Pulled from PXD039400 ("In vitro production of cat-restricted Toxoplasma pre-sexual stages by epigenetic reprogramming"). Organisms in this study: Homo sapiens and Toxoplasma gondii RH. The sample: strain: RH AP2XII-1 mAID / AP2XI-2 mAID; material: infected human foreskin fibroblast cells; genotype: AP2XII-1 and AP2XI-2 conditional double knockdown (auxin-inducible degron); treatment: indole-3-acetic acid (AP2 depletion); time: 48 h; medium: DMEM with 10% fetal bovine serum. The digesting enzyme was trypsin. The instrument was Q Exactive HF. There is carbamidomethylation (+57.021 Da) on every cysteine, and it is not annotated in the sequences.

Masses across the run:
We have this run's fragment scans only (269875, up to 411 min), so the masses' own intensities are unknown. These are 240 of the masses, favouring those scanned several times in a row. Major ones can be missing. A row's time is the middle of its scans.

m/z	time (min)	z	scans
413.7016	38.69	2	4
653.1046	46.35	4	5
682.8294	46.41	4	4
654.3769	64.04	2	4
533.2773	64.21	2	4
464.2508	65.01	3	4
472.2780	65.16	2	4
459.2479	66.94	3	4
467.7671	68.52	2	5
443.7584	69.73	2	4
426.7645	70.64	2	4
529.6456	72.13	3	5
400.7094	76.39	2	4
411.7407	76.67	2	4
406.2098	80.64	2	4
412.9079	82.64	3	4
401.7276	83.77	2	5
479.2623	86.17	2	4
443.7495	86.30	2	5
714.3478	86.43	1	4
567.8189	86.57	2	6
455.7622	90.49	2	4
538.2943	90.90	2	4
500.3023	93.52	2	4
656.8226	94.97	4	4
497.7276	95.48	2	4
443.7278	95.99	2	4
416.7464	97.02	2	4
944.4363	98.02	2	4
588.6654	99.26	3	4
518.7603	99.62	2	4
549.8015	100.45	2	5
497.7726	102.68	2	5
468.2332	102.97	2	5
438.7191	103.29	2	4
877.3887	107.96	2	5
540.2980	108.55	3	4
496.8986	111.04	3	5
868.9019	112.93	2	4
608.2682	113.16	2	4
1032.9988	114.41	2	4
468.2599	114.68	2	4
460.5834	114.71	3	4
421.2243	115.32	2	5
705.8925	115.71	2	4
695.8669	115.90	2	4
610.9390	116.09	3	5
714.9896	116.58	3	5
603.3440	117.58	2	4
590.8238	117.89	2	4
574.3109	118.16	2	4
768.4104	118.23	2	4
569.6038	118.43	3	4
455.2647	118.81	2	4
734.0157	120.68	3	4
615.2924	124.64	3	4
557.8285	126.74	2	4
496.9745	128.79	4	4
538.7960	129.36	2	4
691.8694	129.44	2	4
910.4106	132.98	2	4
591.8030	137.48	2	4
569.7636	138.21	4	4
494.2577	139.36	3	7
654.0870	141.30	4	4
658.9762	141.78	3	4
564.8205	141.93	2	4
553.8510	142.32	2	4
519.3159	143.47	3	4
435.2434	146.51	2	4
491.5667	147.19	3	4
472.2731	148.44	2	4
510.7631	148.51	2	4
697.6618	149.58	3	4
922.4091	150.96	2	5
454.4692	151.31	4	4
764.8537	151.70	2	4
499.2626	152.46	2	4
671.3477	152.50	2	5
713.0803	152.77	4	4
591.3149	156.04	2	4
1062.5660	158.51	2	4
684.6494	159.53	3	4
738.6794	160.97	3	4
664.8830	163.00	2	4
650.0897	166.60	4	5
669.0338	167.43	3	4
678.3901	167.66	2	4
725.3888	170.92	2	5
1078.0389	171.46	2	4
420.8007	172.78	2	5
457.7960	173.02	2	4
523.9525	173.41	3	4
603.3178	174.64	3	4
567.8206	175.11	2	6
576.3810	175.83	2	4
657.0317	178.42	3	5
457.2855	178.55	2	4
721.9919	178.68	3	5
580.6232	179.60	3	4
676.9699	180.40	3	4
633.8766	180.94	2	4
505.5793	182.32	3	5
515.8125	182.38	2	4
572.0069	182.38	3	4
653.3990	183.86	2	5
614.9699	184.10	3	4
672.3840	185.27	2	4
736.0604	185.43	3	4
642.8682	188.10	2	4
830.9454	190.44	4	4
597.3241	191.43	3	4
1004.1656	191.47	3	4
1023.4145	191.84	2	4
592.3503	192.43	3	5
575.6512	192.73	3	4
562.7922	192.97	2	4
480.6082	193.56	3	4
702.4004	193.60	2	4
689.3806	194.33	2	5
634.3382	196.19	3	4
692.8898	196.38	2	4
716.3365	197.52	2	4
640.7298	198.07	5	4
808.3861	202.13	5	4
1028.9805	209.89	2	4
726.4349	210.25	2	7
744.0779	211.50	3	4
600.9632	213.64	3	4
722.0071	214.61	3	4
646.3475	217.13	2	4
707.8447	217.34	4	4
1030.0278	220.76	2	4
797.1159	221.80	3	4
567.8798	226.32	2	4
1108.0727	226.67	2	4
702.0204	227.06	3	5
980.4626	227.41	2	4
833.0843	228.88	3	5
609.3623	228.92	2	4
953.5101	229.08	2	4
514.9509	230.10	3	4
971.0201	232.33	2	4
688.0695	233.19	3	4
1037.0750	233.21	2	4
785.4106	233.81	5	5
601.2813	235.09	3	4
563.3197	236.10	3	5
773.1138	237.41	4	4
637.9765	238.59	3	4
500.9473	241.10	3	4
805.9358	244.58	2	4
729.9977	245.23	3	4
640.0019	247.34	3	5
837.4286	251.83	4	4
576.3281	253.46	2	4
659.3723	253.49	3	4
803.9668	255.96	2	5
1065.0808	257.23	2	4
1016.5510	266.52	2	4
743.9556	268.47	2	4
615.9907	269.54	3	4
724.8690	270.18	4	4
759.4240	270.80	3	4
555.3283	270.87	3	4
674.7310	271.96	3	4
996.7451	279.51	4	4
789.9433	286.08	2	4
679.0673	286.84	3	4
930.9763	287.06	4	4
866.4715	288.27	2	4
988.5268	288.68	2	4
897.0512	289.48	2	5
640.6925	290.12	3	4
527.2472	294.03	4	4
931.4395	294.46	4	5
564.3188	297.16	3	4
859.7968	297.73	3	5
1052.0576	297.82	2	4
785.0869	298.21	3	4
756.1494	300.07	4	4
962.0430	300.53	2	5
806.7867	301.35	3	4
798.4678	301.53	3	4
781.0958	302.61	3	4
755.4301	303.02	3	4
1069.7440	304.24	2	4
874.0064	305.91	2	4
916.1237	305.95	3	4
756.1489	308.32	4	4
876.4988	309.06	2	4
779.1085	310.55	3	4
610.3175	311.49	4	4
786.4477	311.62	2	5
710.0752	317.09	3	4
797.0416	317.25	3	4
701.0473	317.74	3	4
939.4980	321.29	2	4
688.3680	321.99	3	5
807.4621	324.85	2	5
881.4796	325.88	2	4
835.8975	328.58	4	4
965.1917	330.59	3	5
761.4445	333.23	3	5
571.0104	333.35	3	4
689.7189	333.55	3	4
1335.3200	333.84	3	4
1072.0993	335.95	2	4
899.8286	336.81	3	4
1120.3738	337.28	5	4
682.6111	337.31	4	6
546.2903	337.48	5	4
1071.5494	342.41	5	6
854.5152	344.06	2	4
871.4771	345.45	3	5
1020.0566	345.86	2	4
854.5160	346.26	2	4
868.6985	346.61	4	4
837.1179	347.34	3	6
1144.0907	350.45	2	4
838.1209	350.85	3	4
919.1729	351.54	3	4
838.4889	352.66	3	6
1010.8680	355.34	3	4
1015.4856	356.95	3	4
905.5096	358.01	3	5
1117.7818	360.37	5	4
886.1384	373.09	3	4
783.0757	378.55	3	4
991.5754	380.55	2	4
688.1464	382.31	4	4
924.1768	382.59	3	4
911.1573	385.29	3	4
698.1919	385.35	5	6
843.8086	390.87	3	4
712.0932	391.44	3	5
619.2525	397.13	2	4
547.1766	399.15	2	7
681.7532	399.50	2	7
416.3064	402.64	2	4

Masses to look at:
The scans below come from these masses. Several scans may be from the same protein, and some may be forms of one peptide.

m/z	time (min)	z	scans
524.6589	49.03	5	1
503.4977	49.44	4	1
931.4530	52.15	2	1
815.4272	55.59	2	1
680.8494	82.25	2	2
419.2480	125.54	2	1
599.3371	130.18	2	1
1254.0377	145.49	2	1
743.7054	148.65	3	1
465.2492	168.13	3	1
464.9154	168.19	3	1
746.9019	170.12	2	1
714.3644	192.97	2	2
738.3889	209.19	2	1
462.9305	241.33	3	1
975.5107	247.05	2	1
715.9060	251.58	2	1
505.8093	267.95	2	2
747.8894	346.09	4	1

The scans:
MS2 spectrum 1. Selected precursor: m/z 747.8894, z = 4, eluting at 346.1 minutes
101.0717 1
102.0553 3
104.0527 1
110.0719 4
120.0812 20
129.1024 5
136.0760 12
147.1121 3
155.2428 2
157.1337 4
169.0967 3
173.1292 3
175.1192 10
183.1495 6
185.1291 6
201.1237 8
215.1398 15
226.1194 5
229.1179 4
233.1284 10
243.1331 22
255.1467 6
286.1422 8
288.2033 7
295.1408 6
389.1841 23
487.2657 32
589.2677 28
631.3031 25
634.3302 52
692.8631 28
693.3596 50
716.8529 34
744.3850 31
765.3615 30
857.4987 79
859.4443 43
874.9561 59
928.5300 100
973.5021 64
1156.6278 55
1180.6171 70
Fragment assignments: 101.07 imm Q, 102.06 imm E, 110.07 imm H, 120.08 imm F, 136.08 imm Y, 175.12 y1, 201.12 internal-EV-CO, 215.14 a2, 229.12 internal-EV, 243.13 b2, 286.14 internal-LDG, 288.20 y2, 389.18 internal-PYQ, 692.86 y12(2+), 744.39 b6, 857.50 y7, 859.44 y15(2+), 928.53 y8, 973.50 y17(2+), 1156.63 b10, 1180.62 y10
Sequence: LEIPYQAEVLDGYLGFDHAATLFHIR (confidence 90%)
Protein: Transmembrane protein 131 (TMEM131, Q92545, Homo sapiens)

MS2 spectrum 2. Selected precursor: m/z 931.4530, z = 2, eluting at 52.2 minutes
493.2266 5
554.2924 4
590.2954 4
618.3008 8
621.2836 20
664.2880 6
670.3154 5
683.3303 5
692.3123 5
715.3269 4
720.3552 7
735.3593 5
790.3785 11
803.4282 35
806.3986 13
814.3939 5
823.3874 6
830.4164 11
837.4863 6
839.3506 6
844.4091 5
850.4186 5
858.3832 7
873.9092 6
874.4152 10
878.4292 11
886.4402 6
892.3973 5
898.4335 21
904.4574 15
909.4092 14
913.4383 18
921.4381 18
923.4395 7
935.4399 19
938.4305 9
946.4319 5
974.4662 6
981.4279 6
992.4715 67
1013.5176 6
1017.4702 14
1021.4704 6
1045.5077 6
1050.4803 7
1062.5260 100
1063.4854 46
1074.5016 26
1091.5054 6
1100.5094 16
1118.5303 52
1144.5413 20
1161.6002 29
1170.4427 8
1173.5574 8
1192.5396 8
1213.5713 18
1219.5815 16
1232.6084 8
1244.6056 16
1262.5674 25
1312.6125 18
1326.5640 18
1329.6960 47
Fragment assignments: 803.43 y8, 886.44 y9-H2O, 904.46 y9, 974.47 y10-NH3, 1045.51 y11-NH3, 1062.53 y11, 1161.60 y12, 1329.70 y14
Sequence: EEGESPAVASTPNTLSSGK selected as M+1 (confidence 75%); or anything else (confidence 25%)
Protein: HECT-domain (Ubiquitin-transferase) domain-containing protein (TGRH88_015850, A0A7J6KDL3, Toxoplasma gondii), if the peptide is right

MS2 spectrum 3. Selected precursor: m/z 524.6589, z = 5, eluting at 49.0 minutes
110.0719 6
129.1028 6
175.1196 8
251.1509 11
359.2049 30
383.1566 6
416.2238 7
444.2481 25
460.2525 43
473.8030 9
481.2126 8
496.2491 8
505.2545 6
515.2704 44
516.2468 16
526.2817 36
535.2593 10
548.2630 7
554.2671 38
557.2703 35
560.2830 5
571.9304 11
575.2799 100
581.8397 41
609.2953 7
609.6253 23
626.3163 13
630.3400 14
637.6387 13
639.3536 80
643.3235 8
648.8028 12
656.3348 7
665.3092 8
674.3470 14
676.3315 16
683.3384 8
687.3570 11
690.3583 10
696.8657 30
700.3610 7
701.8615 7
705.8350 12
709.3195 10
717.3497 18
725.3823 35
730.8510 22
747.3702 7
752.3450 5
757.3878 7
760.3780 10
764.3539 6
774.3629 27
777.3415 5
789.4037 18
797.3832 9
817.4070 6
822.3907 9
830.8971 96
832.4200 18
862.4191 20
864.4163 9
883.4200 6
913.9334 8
Fragment assignments: 110.07 imm H, 175.12 y1, 251.15 b2, 359.20 y3, 460.25 y4, 535.26 b15(3+), 554.27 b16(3+), 557.27 y5-H2O, 575.28 y5, 609.30 b5, 656.33 y6-H2O, 674.35 y6, 757.39 y7-H2O, 797.38 b7, 822.39 b16-NH3(2+), 830.90 b16(2+), 913.93 b18-H2O(2+)
Sequence: LHDDKSTFTGVHAHGGPSTVDTPSR (confidence 99%)
Protein: p25-alpha domain-containing protein (BN1205_025580, B9PHK3, Toxoplasma gondii)

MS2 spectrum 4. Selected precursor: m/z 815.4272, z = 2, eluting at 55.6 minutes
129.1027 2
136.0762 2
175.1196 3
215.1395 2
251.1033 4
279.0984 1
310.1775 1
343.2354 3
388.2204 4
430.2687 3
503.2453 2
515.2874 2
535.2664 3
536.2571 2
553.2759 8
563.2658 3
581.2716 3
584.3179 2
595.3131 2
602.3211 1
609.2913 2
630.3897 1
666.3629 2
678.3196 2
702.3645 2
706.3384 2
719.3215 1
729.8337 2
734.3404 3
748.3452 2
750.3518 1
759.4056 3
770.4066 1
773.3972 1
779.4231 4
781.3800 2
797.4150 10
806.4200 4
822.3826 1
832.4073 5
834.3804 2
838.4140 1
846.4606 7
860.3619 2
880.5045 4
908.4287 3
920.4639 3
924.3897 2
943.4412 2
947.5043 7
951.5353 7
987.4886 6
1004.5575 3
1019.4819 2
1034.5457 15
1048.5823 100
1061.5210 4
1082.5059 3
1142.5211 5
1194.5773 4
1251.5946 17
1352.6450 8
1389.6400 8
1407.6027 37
Fragment assignments: nothing assigned
Sequence: none found
Several fragments fit a peptide of similar m/z: DYTGCSTSESLSPVK (2+), giving 279.10 b2, 343.24 y3, 430.27 y4, 846.46 y8, 947.50 y9, 1251.59 y12, 1352.65 y13

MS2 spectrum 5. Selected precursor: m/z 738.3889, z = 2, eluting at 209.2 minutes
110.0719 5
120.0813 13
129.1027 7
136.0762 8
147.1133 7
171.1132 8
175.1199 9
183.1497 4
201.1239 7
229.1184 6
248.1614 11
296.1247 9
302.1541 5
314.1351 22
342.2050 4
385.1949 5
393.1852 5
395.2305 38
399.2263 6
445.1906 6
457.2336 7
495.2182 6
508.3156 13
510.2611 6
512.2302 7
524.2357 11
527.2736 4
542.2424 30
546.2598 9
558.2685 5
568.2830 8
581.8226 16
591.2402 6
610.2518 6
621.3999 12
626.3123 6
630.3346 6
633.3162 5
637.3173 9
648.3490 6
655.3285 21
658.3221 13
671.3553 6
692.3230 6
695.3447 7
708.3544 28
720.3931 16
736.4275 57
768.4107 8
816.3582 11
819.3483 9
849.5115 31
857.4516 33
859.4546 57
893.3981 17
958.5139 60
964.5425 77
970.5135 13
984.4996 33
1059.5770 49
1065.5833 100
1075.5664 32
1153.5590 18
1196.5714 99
Fragment assignments: 120.08 imm F, 129.10 y1-H2O, 147.11 y1, 248.16 y2, 296.12 b3-H2O, 314.14 b3, 342.21 internal-IDL, 395.23 y3, 457.23 internal-DIDL, 508.32 y4, 581.82 y10(2+), 621.40 y5, 655.33 internal-PTDIDL, 736.43 y6, 849.51 y7, 964.54 y8, 1065.58 y9
Sequence: [Gln->pyro-Glu]-QTTPTDIDLIFTK (confidence 99%)
Protein: p25-alpha domain-containing protein (BN1205_025580, B9PHK3, Toxoplasma gondii)

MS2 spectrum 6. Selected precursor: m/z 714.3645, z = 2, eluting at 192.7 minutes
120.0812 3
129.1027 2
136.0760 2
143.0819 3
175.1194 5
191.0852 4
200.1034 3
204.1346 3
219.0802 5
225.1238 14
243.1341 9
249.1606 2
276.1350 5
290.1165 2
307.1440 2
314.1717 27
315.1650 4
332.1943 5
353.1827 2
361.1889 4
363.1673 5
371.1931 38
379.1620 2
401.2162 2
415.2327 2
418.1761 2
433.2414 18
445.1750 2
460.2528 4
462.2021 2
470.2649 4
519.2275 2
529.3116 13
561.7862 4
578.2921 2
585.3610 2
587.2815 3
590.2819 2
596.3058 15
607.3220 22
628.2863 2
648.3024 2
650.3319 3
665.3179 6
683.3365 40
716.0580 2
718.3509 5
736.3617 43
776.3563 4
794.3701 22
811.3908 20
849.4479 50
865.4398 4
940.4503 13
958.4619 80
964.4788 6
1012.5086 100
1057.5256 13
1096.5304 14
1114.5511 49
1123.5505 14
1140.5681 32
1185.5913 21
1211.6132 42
Fragment assignments: 120.08 imm F, 129.10 y1-H2O, 136.08 imm Y, 204.13 y2, 225.12 b2-H2O, 243.13 b2, 276.14 internal-FQ, 314.17 b3, 315.17 y3-NH3, 332.19 y3, 353.18 b4-H2O, 363.17 internal-FQS, 371.19 b4, 379.16 internal-QSY, 415.23 y4-H2O, 433.24 y4, 470.26 b5, 578.29 y5-H2O, 596.31 y5, 665.32 y6-H2O, 683.34 y6, 794.37 y7-NH3, 811.39 y7, 940.45 y8-H2O, 958.46 y8, 1057.53 y9, 1096.53 b10, 1114.55 y10, 1185.59 y11
Sequence: [Acetyl]-SIAGVFQSYTQGK (confidence 99%)
Protein: p25-alpha domain-containing protein (BN1205_025580, B9PHK3, Toxoplasma gondii)
Another precursor seems to contribute: SMAQYIEFVADR (2+), giving 175.12 y1, 219.08 b2, 290.12 b3, 418.18 b4, 460.25 y4, 607.32 y5, 736.36 y6, 849.45 y7, 1012.51 y8, 1140.57 y9, 1211.61 y10

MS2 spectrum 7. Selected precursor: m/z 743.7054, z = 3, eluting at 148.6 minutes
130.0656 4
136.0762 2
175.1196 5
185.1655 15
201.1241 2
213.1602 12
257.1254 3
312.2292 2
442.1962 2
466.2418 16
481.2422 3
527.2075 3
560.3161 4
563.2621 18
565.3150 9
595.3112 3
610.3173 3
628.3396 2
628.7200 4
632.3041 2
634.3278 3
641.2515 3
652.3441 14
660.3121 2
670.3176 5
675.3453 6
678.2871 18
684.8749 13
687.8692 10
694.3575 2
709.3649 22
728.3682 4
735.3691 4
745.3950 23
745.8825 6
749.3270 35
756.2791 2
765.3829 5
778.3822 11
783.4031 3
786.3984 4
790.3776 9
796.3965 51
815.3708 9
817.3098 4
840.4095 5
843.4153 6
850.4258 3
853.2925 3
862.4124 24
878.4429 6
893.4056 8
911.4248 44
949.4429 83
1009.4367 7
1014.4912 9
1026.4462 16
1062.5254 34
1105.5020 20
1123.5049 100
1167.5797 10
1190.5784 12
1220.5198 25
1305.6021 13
Fragment assignments: 175.12 y1, 201.12 internal-IS, 257.13 b3, 481.24 b6-NH3, 563.26 y4, 634.33 b8-H2O, 652.34 b8, 678.29 y5, 749.33 y6, 778.38 b10-H2O, 796.40 b10, 862.41 y7, 949.44 y8, 1062.53 y9, 1167.58 b14, 1190.58 y10
Sequence: GQAAGLGPSGATAQISLADICDR (confidence 99%)
Protein: p25-alpha domain-containing protein (BN1205_025580, B9PHK3, Toxoplasma gondii)

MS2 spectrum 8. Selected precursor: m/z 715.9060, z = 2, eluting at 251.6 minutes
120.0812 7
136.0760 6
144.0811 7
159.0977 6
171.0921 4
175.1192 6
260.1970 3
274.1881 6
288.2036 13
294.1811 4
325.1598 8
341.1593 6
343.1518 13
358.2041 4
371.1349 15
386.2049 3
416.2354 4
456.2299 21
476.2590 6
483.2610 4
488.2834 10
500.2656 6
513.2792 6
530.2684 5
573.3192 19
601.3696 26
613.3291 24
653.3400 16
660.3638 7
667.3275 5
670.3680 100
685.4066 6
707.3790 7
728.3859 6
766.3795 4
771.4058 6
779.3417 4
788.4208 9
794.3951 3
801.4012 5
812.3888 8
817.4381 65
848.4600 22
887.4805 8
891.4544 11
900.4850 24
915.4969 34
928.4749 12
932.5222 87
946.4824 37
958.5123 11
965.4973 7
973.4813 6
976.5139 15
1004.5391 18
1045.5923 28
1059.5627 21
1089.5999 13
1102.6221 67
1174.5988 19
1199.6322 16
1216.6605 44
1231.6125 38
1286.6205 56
Fragment assignments: 175.12 y1, 288.20 y2, 386.20 b4, 488.28 y4, 601.37 y5, 915.50 y7-NH3, 932.52 y7, 1045.59 y8, 1102.62 y9, 1199.63 y10-NH3, 1216.66 y10
Sequence: LTNGIW[Dioxidation]ILAELR (confidence 90%)
Protein: AP-2 complex subunit beta (AP2B1, P63010, Homo sapiens)

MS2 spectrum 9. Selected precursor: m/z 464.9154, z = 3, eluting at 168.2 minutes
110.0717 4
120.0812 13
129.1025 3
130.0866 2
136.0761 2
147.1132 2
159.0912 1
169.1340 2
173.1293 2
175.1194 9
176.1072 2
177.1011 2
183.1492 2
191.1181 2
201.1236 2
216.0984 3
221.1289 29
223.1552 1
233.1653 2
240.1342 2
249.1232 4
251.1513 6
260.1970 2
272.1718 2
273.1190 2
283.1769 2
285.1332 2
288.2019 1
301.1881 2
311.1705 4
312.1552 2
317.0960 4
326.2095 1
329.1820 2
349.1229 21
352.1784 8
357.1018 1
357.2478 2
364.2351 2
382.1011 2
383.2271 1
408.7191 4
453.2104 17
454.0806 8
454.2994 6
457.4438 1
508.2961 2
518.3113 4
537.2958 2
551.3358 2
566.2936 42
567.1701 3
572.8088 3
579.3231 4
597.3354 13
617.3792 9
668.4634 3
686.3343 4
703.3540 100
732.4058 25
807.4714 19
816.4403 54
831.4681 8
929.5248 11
Fragment assignments: 110.07 imm H, 120.08 imm F, 136.08 imm Y, 173.13 internal-SL-CO, 175.12 y1, 201.12 internal-SL, 216.10 internal-AGS, 221.13 a2, 223.16 internal-LH-CO, 249.12 b2, 251.15 internal-LH, 273.12 y2-NH3, 329.18 internal-AGSL, 352.18 y5(2+), 364.24 internal-LLH, 408.72 y6(2+), 453.21 y3, 537.30 y9(2+), 566.29 y4, 572.81 y10(2+), 686.33 y5-NH3, 703.35 y5, 816.44 y6, 929.52 y7
Sequence: TFAGSLLHLYDR (confidence 99%)
Protein: HECT-domain (Ubiquitin-transferase) domain-containing protein (TGRH88_015850, A0A7J6KDL3, Toxoplasma gondii)

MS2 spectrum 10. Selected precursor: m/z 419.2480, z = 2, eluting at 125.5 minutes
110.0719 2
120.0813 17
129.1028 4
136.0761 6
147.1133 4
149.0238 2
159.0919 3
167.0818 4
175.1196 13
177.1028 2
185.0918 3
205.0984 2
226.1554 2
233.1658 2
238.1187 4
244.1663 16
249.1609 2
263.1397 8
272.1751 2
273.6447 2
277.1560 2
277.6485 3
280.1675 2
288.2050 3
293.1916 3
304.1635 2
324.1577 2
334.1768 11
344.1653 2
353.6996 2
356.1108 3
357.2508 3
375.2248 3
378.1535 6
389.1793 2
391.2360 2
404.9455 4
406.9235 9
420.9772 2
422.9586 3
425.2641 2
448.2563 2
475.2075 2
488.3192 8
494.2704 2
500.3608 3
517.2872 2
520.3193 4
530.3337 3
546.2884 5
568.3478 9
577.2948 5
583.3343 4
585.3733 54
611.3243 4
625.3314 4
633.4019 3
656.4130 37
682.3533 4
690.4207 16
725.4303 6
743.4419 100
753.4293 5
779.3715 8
Fragment assignments: 120.08 imm F, 129.10 y1-H2O, 136.08 imm Y, 147.11 y1, 177.10 a2, 205.10 b2, 226.16 y2-H2O, 244.17 y2, 357.25 y3, 520.32 y4, 633.40 y5, 690.42 y6
Sequence: FGLYLPK (confidence 90%)
Protein: Electrogenic aspartate/glutamate antiporter SLC25A12, mitochondrial (SLC25A12, O75746, Homo sapiens)

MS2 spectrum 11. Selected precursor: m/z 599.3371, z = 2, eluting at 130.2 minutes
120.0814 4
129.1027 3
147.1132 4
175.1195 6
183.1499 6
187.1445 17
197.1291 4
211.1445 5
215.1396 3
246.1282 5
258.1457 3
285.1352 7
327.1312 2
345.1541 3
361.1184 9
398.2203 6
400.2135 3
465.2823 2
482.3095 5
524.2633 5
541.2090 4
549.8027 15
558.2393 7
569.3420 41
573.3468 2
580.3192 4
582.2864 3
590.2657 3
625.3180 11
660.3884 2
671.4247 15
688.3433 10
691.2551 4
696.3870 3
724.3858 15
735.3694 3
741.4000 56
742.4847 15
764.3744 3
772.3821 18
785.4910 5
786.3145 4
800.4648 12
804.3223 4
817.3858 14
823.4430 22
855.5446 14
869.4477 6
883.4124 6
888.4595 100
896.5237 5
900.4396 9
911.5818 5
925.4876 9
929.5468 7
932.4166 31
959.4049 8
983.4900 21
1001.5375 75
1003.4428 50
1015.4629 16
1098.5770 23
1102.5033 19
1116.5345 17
Fragment assignments: 120.08 imm F, 175.12 y1, 183.15 internal-PL-CO, 197.13 b2, 211.14 internal-PL, 465.28 y4-NH3, 482.31 y4, 549.80 y10(2+), 569.34 y5, 888.46 y8, 1001.54 y9
Sequence: VPLFGDSPPLR (confidence 99%)
Protein: HECT-domain (Ubiquitin-transferase) domain-containing protein (TGRH88_015850, A0A7J6KDL3, Toxoplasma gondii)

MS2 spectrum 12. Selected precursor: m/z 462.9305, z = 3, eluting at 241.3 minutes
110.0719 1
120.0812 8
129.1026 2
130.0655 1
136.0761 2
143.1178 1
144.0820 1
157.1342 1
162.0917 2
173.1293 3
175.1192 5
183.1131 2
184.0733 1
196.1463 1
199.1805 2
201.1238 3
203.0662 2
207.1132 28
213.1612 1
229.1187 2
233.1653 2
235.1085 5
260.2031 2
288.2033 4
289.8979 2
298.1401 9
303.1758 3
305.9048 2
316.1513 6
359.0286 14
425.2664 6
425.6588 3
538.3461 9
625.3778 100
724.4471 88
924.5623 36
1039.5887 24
Fragment assignments: 110.07 imm H, 120.08 imm F, 173.13 internal-SL-CO, 175.12 y1, 183.11 internal-SL-H2O, 201.12 internal-SL, 203.07 internal-DS, 207.11 a2, 213.16 internal-LV, 229.12 internal-ID, 235.11 b2, 288.20 y2, 298.14 internal-IDS-H2O, 316.15 internal-IDS, 425.27 y3, 538.35 y4, 625.38 y5, 724.45 y6, 924.56 y8, 1039.59 y9
Sequence: SFIDSLVSLHLR (confidence 99%)
Protein: HECT-domain (Ubiquitin-transferase) domain-containing protein (TGRH88_015850, A0A7J6KDL3, Toxoplasma gondii)

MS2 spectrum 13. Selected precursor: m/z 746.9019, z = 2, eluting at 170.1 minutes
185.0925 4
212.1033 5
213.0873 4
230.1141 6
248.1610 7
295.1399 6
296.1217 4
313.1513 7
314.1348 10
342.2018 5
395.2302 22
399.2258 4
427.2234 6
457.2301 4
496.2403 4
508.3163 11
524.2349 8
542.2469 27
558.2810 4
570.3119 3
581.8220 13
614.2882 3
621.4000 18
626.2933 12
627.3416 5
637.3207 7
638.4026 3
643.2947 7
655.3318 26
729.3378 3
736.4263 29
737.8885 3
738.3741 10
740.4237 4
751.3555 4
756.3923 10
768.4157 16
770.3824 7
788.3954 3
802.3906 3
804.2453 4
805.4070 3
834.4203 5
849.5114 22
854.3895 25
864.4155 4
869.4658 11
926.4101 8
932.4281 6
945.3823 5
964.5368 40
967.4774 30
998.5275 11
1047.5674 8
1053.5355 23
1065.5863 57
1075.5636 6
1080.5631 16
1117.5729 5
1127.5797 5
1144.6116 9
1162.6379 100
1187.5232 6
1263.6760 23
Compared with scan 5, this peptide measures about 17.03 Da heavier. The peaks in common include scan 5's y3, y4, y5, y6, y7, y8, y9 and y10(2+).
Fragment assignments: 212.10 b2-H2O, 213.09 b2-NH3, 230.11 b2, 248.16 y2, 313.15 b3-H2O, 314.13 b3-NH3, 342.20 internal-IDL, 395.23 y3, 427.22 internal-PTDI, 457.23 internal-DIDL, 508.32 y4, 542.25 internal-PTDID, 581.82 y10(2+), 621.40 y5, 655.33 internal-PTDIDL, 736.43 y6, 737.89 precursor-H2O(2+), 849.51 y7, 854.39 b8-H2O, 964.54 y8, 967.48 b9-H2O, 1047.57 y9-H2O, 1065.59 y9, 1080.56 b10-H2O, 1162.64 y10, 1263.68 y11
Sequence: QTTPTDIDLIFTK (confidence 99%)
Protein: p25-alpha domain-containing protein (BN1205_025580, B9PHK3, Toxoplasma gondii)

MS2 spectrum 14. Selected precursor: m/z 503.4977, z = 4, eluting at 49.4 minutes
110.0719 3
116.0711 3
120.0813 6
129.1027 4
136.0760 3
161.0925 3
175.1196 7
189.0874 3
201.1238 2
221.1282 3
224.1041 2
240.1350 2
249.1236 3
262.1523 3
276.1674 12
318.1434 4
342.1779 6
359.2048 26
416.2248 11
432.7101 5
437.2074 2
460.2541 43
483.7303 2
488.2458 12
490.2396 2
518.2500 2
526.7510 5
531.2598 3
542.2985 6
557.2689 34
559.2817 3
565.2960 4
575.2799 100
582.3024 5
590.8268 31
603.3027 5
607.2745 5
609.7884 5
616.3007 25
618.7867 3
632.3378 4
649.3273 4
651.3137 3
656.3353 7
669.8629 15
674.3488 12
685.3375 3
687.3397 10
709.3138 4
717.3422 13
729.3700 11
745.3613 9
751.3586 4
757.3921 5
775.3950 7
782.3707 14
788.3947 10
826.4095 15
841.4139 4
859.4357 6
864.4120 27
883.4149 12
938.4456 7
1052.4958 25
Against scan 3, the neutral mass is about 608.30 Da lighter. Shared peaks include that scan's y1, y3, y4, y5 and y6. Shifted by that mass, divided by the ion's charge: scan 3's b7 to 189.09 (b2 here), b16(2+) to 526.75 (b11(2+) here).
Fragment assignments: 110.07 imm H, 120.08 imm F, 161.09 a2, 175.12 y1, 189.09 b2, 201.12 internal-TV, 221.13 internal-TF-CO, 249.12 internal-TF, 262.15 y2, 318.14 b3-H2O, 342.18 y3-NH3, 359.20 y3, 437.21 b4, 460.25 y4, 526.75 b11(2+), 557.27 y5-H2O, 559.28 y17(3+), 575.28 y5, 609.79 b13-H2O(2+), 618.79 b13(2+), 656.34 y6-H2O, 674.35 y6, 757.39 y7-H2O, 775.40 y7, 938.45 b9, 1052.50 b11
Sequence: STFTGVHAHGGPSTVDTPSR (confidence 99%)
Protein: p25-alpha domain-containing protein (BN1205_025580, B9PHK3, Toxoplasma gondii)

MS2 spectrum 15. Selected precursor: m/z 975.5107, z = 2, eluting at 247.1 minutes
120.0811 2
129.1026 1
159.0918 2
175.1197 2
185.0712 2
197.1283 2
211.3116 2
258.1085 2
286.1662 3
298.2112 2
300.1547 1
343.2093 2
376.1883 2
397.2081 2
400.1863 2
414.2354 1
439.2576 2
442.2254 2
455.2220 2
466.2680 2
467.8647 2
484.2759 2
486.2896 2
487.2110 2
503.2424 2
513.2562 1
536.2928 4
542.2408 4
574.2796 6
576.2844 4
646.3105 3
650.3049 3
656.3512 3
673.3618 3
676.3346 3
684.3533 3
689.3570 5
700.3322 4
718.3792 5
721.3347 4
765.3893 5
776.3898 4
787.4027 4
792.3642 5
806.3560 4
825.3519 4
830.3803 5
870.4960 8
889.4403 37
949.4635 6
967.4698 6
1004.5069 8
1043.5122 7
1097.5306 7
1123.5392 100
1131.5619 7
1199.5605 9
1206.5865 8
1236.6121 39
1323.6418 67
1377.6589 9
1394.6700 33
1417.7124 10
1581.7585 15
Fragment assignments: 120.08 imm F, 175.12 y1, 258.11 internal-AAD, 298.21 b3, 343.21 y3, 466.27 b5-H2O, 484.28 b5, 503.24 y4, 574.28 y5, 721.33 y6, 889.44 y8, 1123.54 y10, 1236.61 y11, 1323.64 y12, 1377.66 y13-NH3, 1394.67 y13
Sequence: LLAADAASLFSPAFACPAR selected as M+1 (confidence 99%)
Protein: HECT-domain (Ubiquitin-transferase) domain-containing protein (TGRH88_015850, A0A7J6KDL3, Toxoplasma gondii)

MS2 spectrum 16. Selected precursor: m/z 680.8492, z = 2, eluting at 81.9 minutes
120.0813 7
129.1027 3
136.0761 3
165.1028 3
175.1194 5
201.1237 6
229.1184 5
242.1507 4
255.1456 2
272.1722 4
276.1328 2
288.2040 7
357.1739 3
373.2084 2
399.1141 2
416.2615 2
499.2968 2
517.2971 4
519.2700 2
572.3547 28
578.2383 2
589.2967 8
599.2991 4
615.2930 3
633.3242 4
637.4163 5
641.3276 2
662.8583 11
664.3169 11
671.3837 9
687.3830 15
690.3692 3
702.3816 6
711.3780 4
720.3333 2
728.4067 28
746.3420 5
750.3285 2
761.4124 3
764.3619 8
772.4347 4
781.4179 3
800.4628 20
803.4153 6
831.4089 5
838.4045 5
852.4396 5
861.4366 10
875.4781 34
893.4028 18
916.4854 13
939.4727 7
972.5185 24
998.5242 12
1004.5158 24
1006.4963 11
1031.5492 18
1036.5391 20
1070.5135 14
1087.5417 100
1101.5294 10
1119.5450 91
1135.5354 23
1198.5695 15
Fragment assignments: 120.08 imm F, 175.12 y1, 242.15 b2, 255.15 y2-NH3, 272.17 y2, 357.17 b3, 499.30 y4, 671.38 y6, 711.38 y7-NH3, 728.41 y7, 875.48 y8, 1004.52 y9, 1101.53 y10-H2O, 1119.55 y10
Sequence: LQDEFGTANLPR (confidence 99%)
Protein: Transporter, small conductance mechanosensitive ion channel (MscS) family protein (TGVEG_234410, V4ZES6, Toxoplasma gondii)

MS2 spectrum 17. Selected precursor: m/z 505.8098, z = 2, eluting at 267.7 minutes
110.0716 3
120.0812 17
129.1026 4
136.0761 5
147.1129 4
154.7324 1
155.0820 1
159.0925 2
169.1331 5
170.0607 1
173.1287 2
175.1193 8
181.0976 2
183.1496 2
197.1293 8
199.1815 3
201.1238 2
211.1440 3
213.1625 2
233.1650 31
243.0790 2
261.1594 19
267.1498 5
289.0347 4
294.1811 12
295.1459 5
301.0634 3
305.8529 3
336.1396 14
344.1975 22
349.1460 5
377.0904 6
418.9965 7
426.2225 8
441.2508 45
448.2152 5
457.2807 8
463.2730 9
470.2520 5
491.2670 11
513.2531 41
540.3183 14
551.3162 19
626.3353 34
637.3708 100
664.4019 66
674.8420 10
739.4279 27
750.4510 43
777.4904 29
Fragment assignments: 120.08 imm F, 129.10 y1-H2O, 147.11 y1, 169.13 internal-PV-CO, 183.15 internal-LP-CO, 197.13 internal-PV, 211.14 internal-LP, 233.17 a2, 261.16 b2, 267.15 internal-FF-CO, 294.18 y2, 295.15 internal-FF, 344.20 internal-PVF, 441.25 y3, 457.28 internal-FLPV, 491.27 internal-PVFF, 540.32 y4, 637.37 y5, 750.45 y6
Sequence: IFLPVFFK (confidence 95%)
Protein: HECT-domain (Ubiquitin-transferase) domain-containing protein (TGRH88_015850, A0A7J6KDL3, Toxoplasma gondii)

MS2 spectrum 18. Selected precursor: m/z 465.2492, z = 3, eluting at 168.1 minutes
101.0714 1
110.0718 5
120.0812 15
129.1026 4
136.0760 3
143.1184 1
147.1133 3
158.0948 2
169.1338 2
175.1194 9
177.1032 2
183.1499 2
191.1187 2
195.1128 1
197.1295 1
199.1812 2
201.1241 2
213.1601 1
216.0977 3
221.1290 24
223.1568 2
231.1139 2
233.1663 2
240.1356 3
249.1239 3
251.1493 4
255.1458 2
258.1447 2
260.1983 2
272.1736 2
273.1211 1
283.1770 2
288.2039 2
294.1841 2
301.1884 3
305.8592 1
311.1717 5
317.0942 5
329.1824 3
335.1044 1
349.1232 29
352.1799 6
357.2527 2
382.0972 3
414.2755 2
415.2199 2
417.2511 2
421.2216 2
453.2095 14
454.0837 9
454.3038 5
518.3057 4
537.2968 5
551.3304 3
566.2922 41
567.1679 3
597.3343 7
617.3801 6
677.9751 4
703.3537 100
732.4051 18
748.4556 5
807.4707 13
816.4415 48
Fragment assignments: 110.07 imm H, 120.08 imm F, 136.08 imm Y, 158.09 y1-NH3, 175.12 y1, 201.12 internal-SL, 216.10 internal-AGS, 221.13 a2, 223.16 internal-LH-CO, 231.11 b2-H2O, 240.14 internal-GSL-H2O, 249.12 b2, 251.15 internal-LH, 258.14 internal-GSL, 273.12 y2-NH3, 329.18 internal-AGSL, 352.18 y5(2+), 453.21 y3, 537.30 y9(2+), 566.29 y4, 703.35 y5, 816.44 y6
Sequence: TFAGSLLHLYDR selected as M+1 (confidence 99%)
Protein: HECT-domain (Ubiquitin-transferase) domain-containing protein (TGRH88_015850, A0A7J6KDL3, Toxoplasma gondii)

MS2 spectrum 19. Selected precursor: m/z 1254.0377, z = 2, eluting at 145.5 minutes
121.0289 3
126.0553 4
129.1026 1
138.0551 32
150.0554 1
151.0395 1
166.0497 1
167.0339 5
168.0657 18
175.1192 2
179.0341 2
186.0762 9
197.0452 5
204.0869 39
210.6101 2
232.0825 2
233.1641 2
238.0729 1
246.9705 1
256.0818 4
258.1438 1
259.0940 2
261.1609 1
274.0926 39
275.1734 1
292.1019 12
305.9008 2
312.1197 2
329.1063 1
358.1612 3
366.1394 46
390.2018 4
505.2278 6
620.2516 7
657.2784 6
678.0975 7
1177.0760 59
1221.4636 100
Fragment assignments: nothing assigned
Sequence: not identified

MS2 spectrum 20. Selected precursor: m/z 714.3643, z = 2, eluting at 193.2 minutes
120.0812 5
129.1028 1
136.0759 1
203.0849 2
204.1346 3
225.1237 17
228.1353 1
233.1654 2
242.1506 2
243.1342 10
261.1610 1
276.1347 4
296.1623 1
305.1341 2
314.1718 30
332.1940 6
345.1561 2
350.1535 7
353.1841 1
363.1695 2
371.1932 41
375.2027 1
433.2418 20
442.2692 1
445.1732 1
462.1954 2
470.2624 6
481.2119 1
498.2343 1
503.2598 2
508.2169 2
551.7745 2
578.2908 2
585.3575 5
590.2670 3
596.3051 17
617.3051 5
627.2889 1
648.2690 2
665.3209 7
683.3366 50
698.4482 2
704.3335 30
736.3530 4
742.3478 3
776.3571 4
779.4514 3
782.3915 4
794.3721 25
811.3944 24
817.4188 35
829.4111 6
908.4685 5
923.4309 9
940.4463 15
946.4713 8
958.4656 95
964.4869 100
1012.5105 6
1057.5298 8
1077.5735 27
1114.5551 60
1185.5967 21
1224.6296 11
Same precursor as scan 6. Recurring here: scan 6's y4, y5, y6, y7, y8, y9, y10 and y11.
Fragment assignments: 120.08 imm F, 129.10 y1-H2O, 136.08 imm Y, 204.13 y2, 225.12 b2-H2O, 228.14 internal-AGV, 242.15 internal-IAG, 243.13 b2, 276.13 internal-FQ, 296.16 b3-H2O, 314.17 b3, 332.19 y3, 345.16 internal-FQS-H2O, 353.18 b4-H2O, 363.17 internal-FQS, 371.19 b4, 375.20 internal-VFQ, 433.24 y4, 442.27 a5, 470.26 b5, 578.29 y5-H2O, 596.31 y5, 665.32 y6-H2O, 683.34 y6, 794.37 y7-NH3, 811.39 y7, 940.45 y8-H2O, 958.47 y8, 1057.53 y9, 1114.56 y10, 1185.60 y11
Sequence: [Acetyl]-SIAGVFQSYTQGK (confidence 99%)
Protein: p25-alpha domain-containing protein (BN1205_025580, B9PHK3, Toxoplasma gondii)

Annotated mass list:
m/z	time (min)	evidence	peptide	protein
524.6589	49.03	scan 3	LHDDKSTFTGVHAHGGPSTVDTPSR	p25-alpha domain-containing protein (B9PHK3)
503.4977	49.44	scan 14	STFTGVHAHGGPSTVDTPSR	p25-alpha domain-containing protein (B9PHK3)
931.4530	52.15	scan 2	EEGESPAVASTPNTLSSGK selected as M+1 (uncertain)	HECT-domain (Ubiquitin-transferase) domain-containing protein (A0A7J6KDL3), if the peptide is right
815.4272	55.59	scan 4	unknown	-
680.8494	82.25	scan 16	LQDEFGTANLPR	Transporter, small conductance mechanosensitive ion channel (MscS) family protein (V4ZES6)
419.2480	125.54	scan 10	FGLYLPK	SLC25A12
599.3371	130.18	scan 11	VPLFGDSPPLR	HECT-domain (Ubiquitin-transferase) domain-containing protein (A0A7J6KDL3)
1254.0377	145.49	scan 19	unknown	-
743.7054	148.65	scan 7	GQAAGLGPSGATAQISLADICDR	p25-alpha domain-containing protein (B9PHK3)
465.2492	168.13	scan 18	TFAGSLLHLYDR selected as M+1	HECT-domain (Ubiquitin-transferase) domain-containing protein (A0A7J6KDL3)
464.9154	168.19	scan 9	TFAGSLLHLYDR	HECT-domain (Ubiquitin-transferase) domain-containing protein (A0A7J6KDL3)
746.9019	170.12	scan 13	QTTPTDIDLIFTK	p25-alpha domain-containing protein (B9PHK3)
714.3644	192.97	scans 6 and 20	[Acetyl]-SIAGVFQSYTQGK	p25-alpha domain-containing protein (B9PHK3)
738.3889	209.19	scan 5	[Gln->pyro-Glu]-QTTPTDIDLIFTK	p25-alpha domain-containing protein (B9PHK3)
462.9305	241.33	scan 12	SFIDSLVSLHLR	HECT-domain (Ubiquitin-transferase) domain-containing protein (A0A7J6KDL3)
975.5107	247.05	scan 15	LLAADAASLFSPAFACPAR selected as M+1	HECT-domain (Ubiquitin-transferase) domain-containing protein (A0A7J6KDL3)
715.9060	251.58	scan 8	LTNGIW[Dioxidation]ILAELR	AP2B1
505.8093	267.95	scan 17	IFLPVFFK	HECT-domain (Ubiquitin-transferase) domain-containing protein (A0A7J6KDL3)
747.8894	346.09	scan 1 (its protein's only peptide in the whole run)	LEIPYQAEVLDGYLGFDHAATLFHIR	TMEM131 (rests on one peptide)

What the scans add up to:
- Scans 3, 5, 6, 7, 13, 14 and 20: 5 peptides of p25-alpha domain-containing protein (BN1205_025580, B9PHK3, Toxoplasma gondii). These scans cover residues 2-14, 35-47 and 101-148 of its 163 residues.
- Scans 9, 11, 12, 15, 17 and 18: 5 peptides of HECT-domain (Ubiquitin-transferase) domain-containing protein (TGRH88_015850, A0A7J6KDL3, Toxoplasma gondii). These scans cover residues 605-616, 975-986, 1090-1097, 2560-2578 and 3168-3178 of its 4151 residues. Scan 2 may belong here too.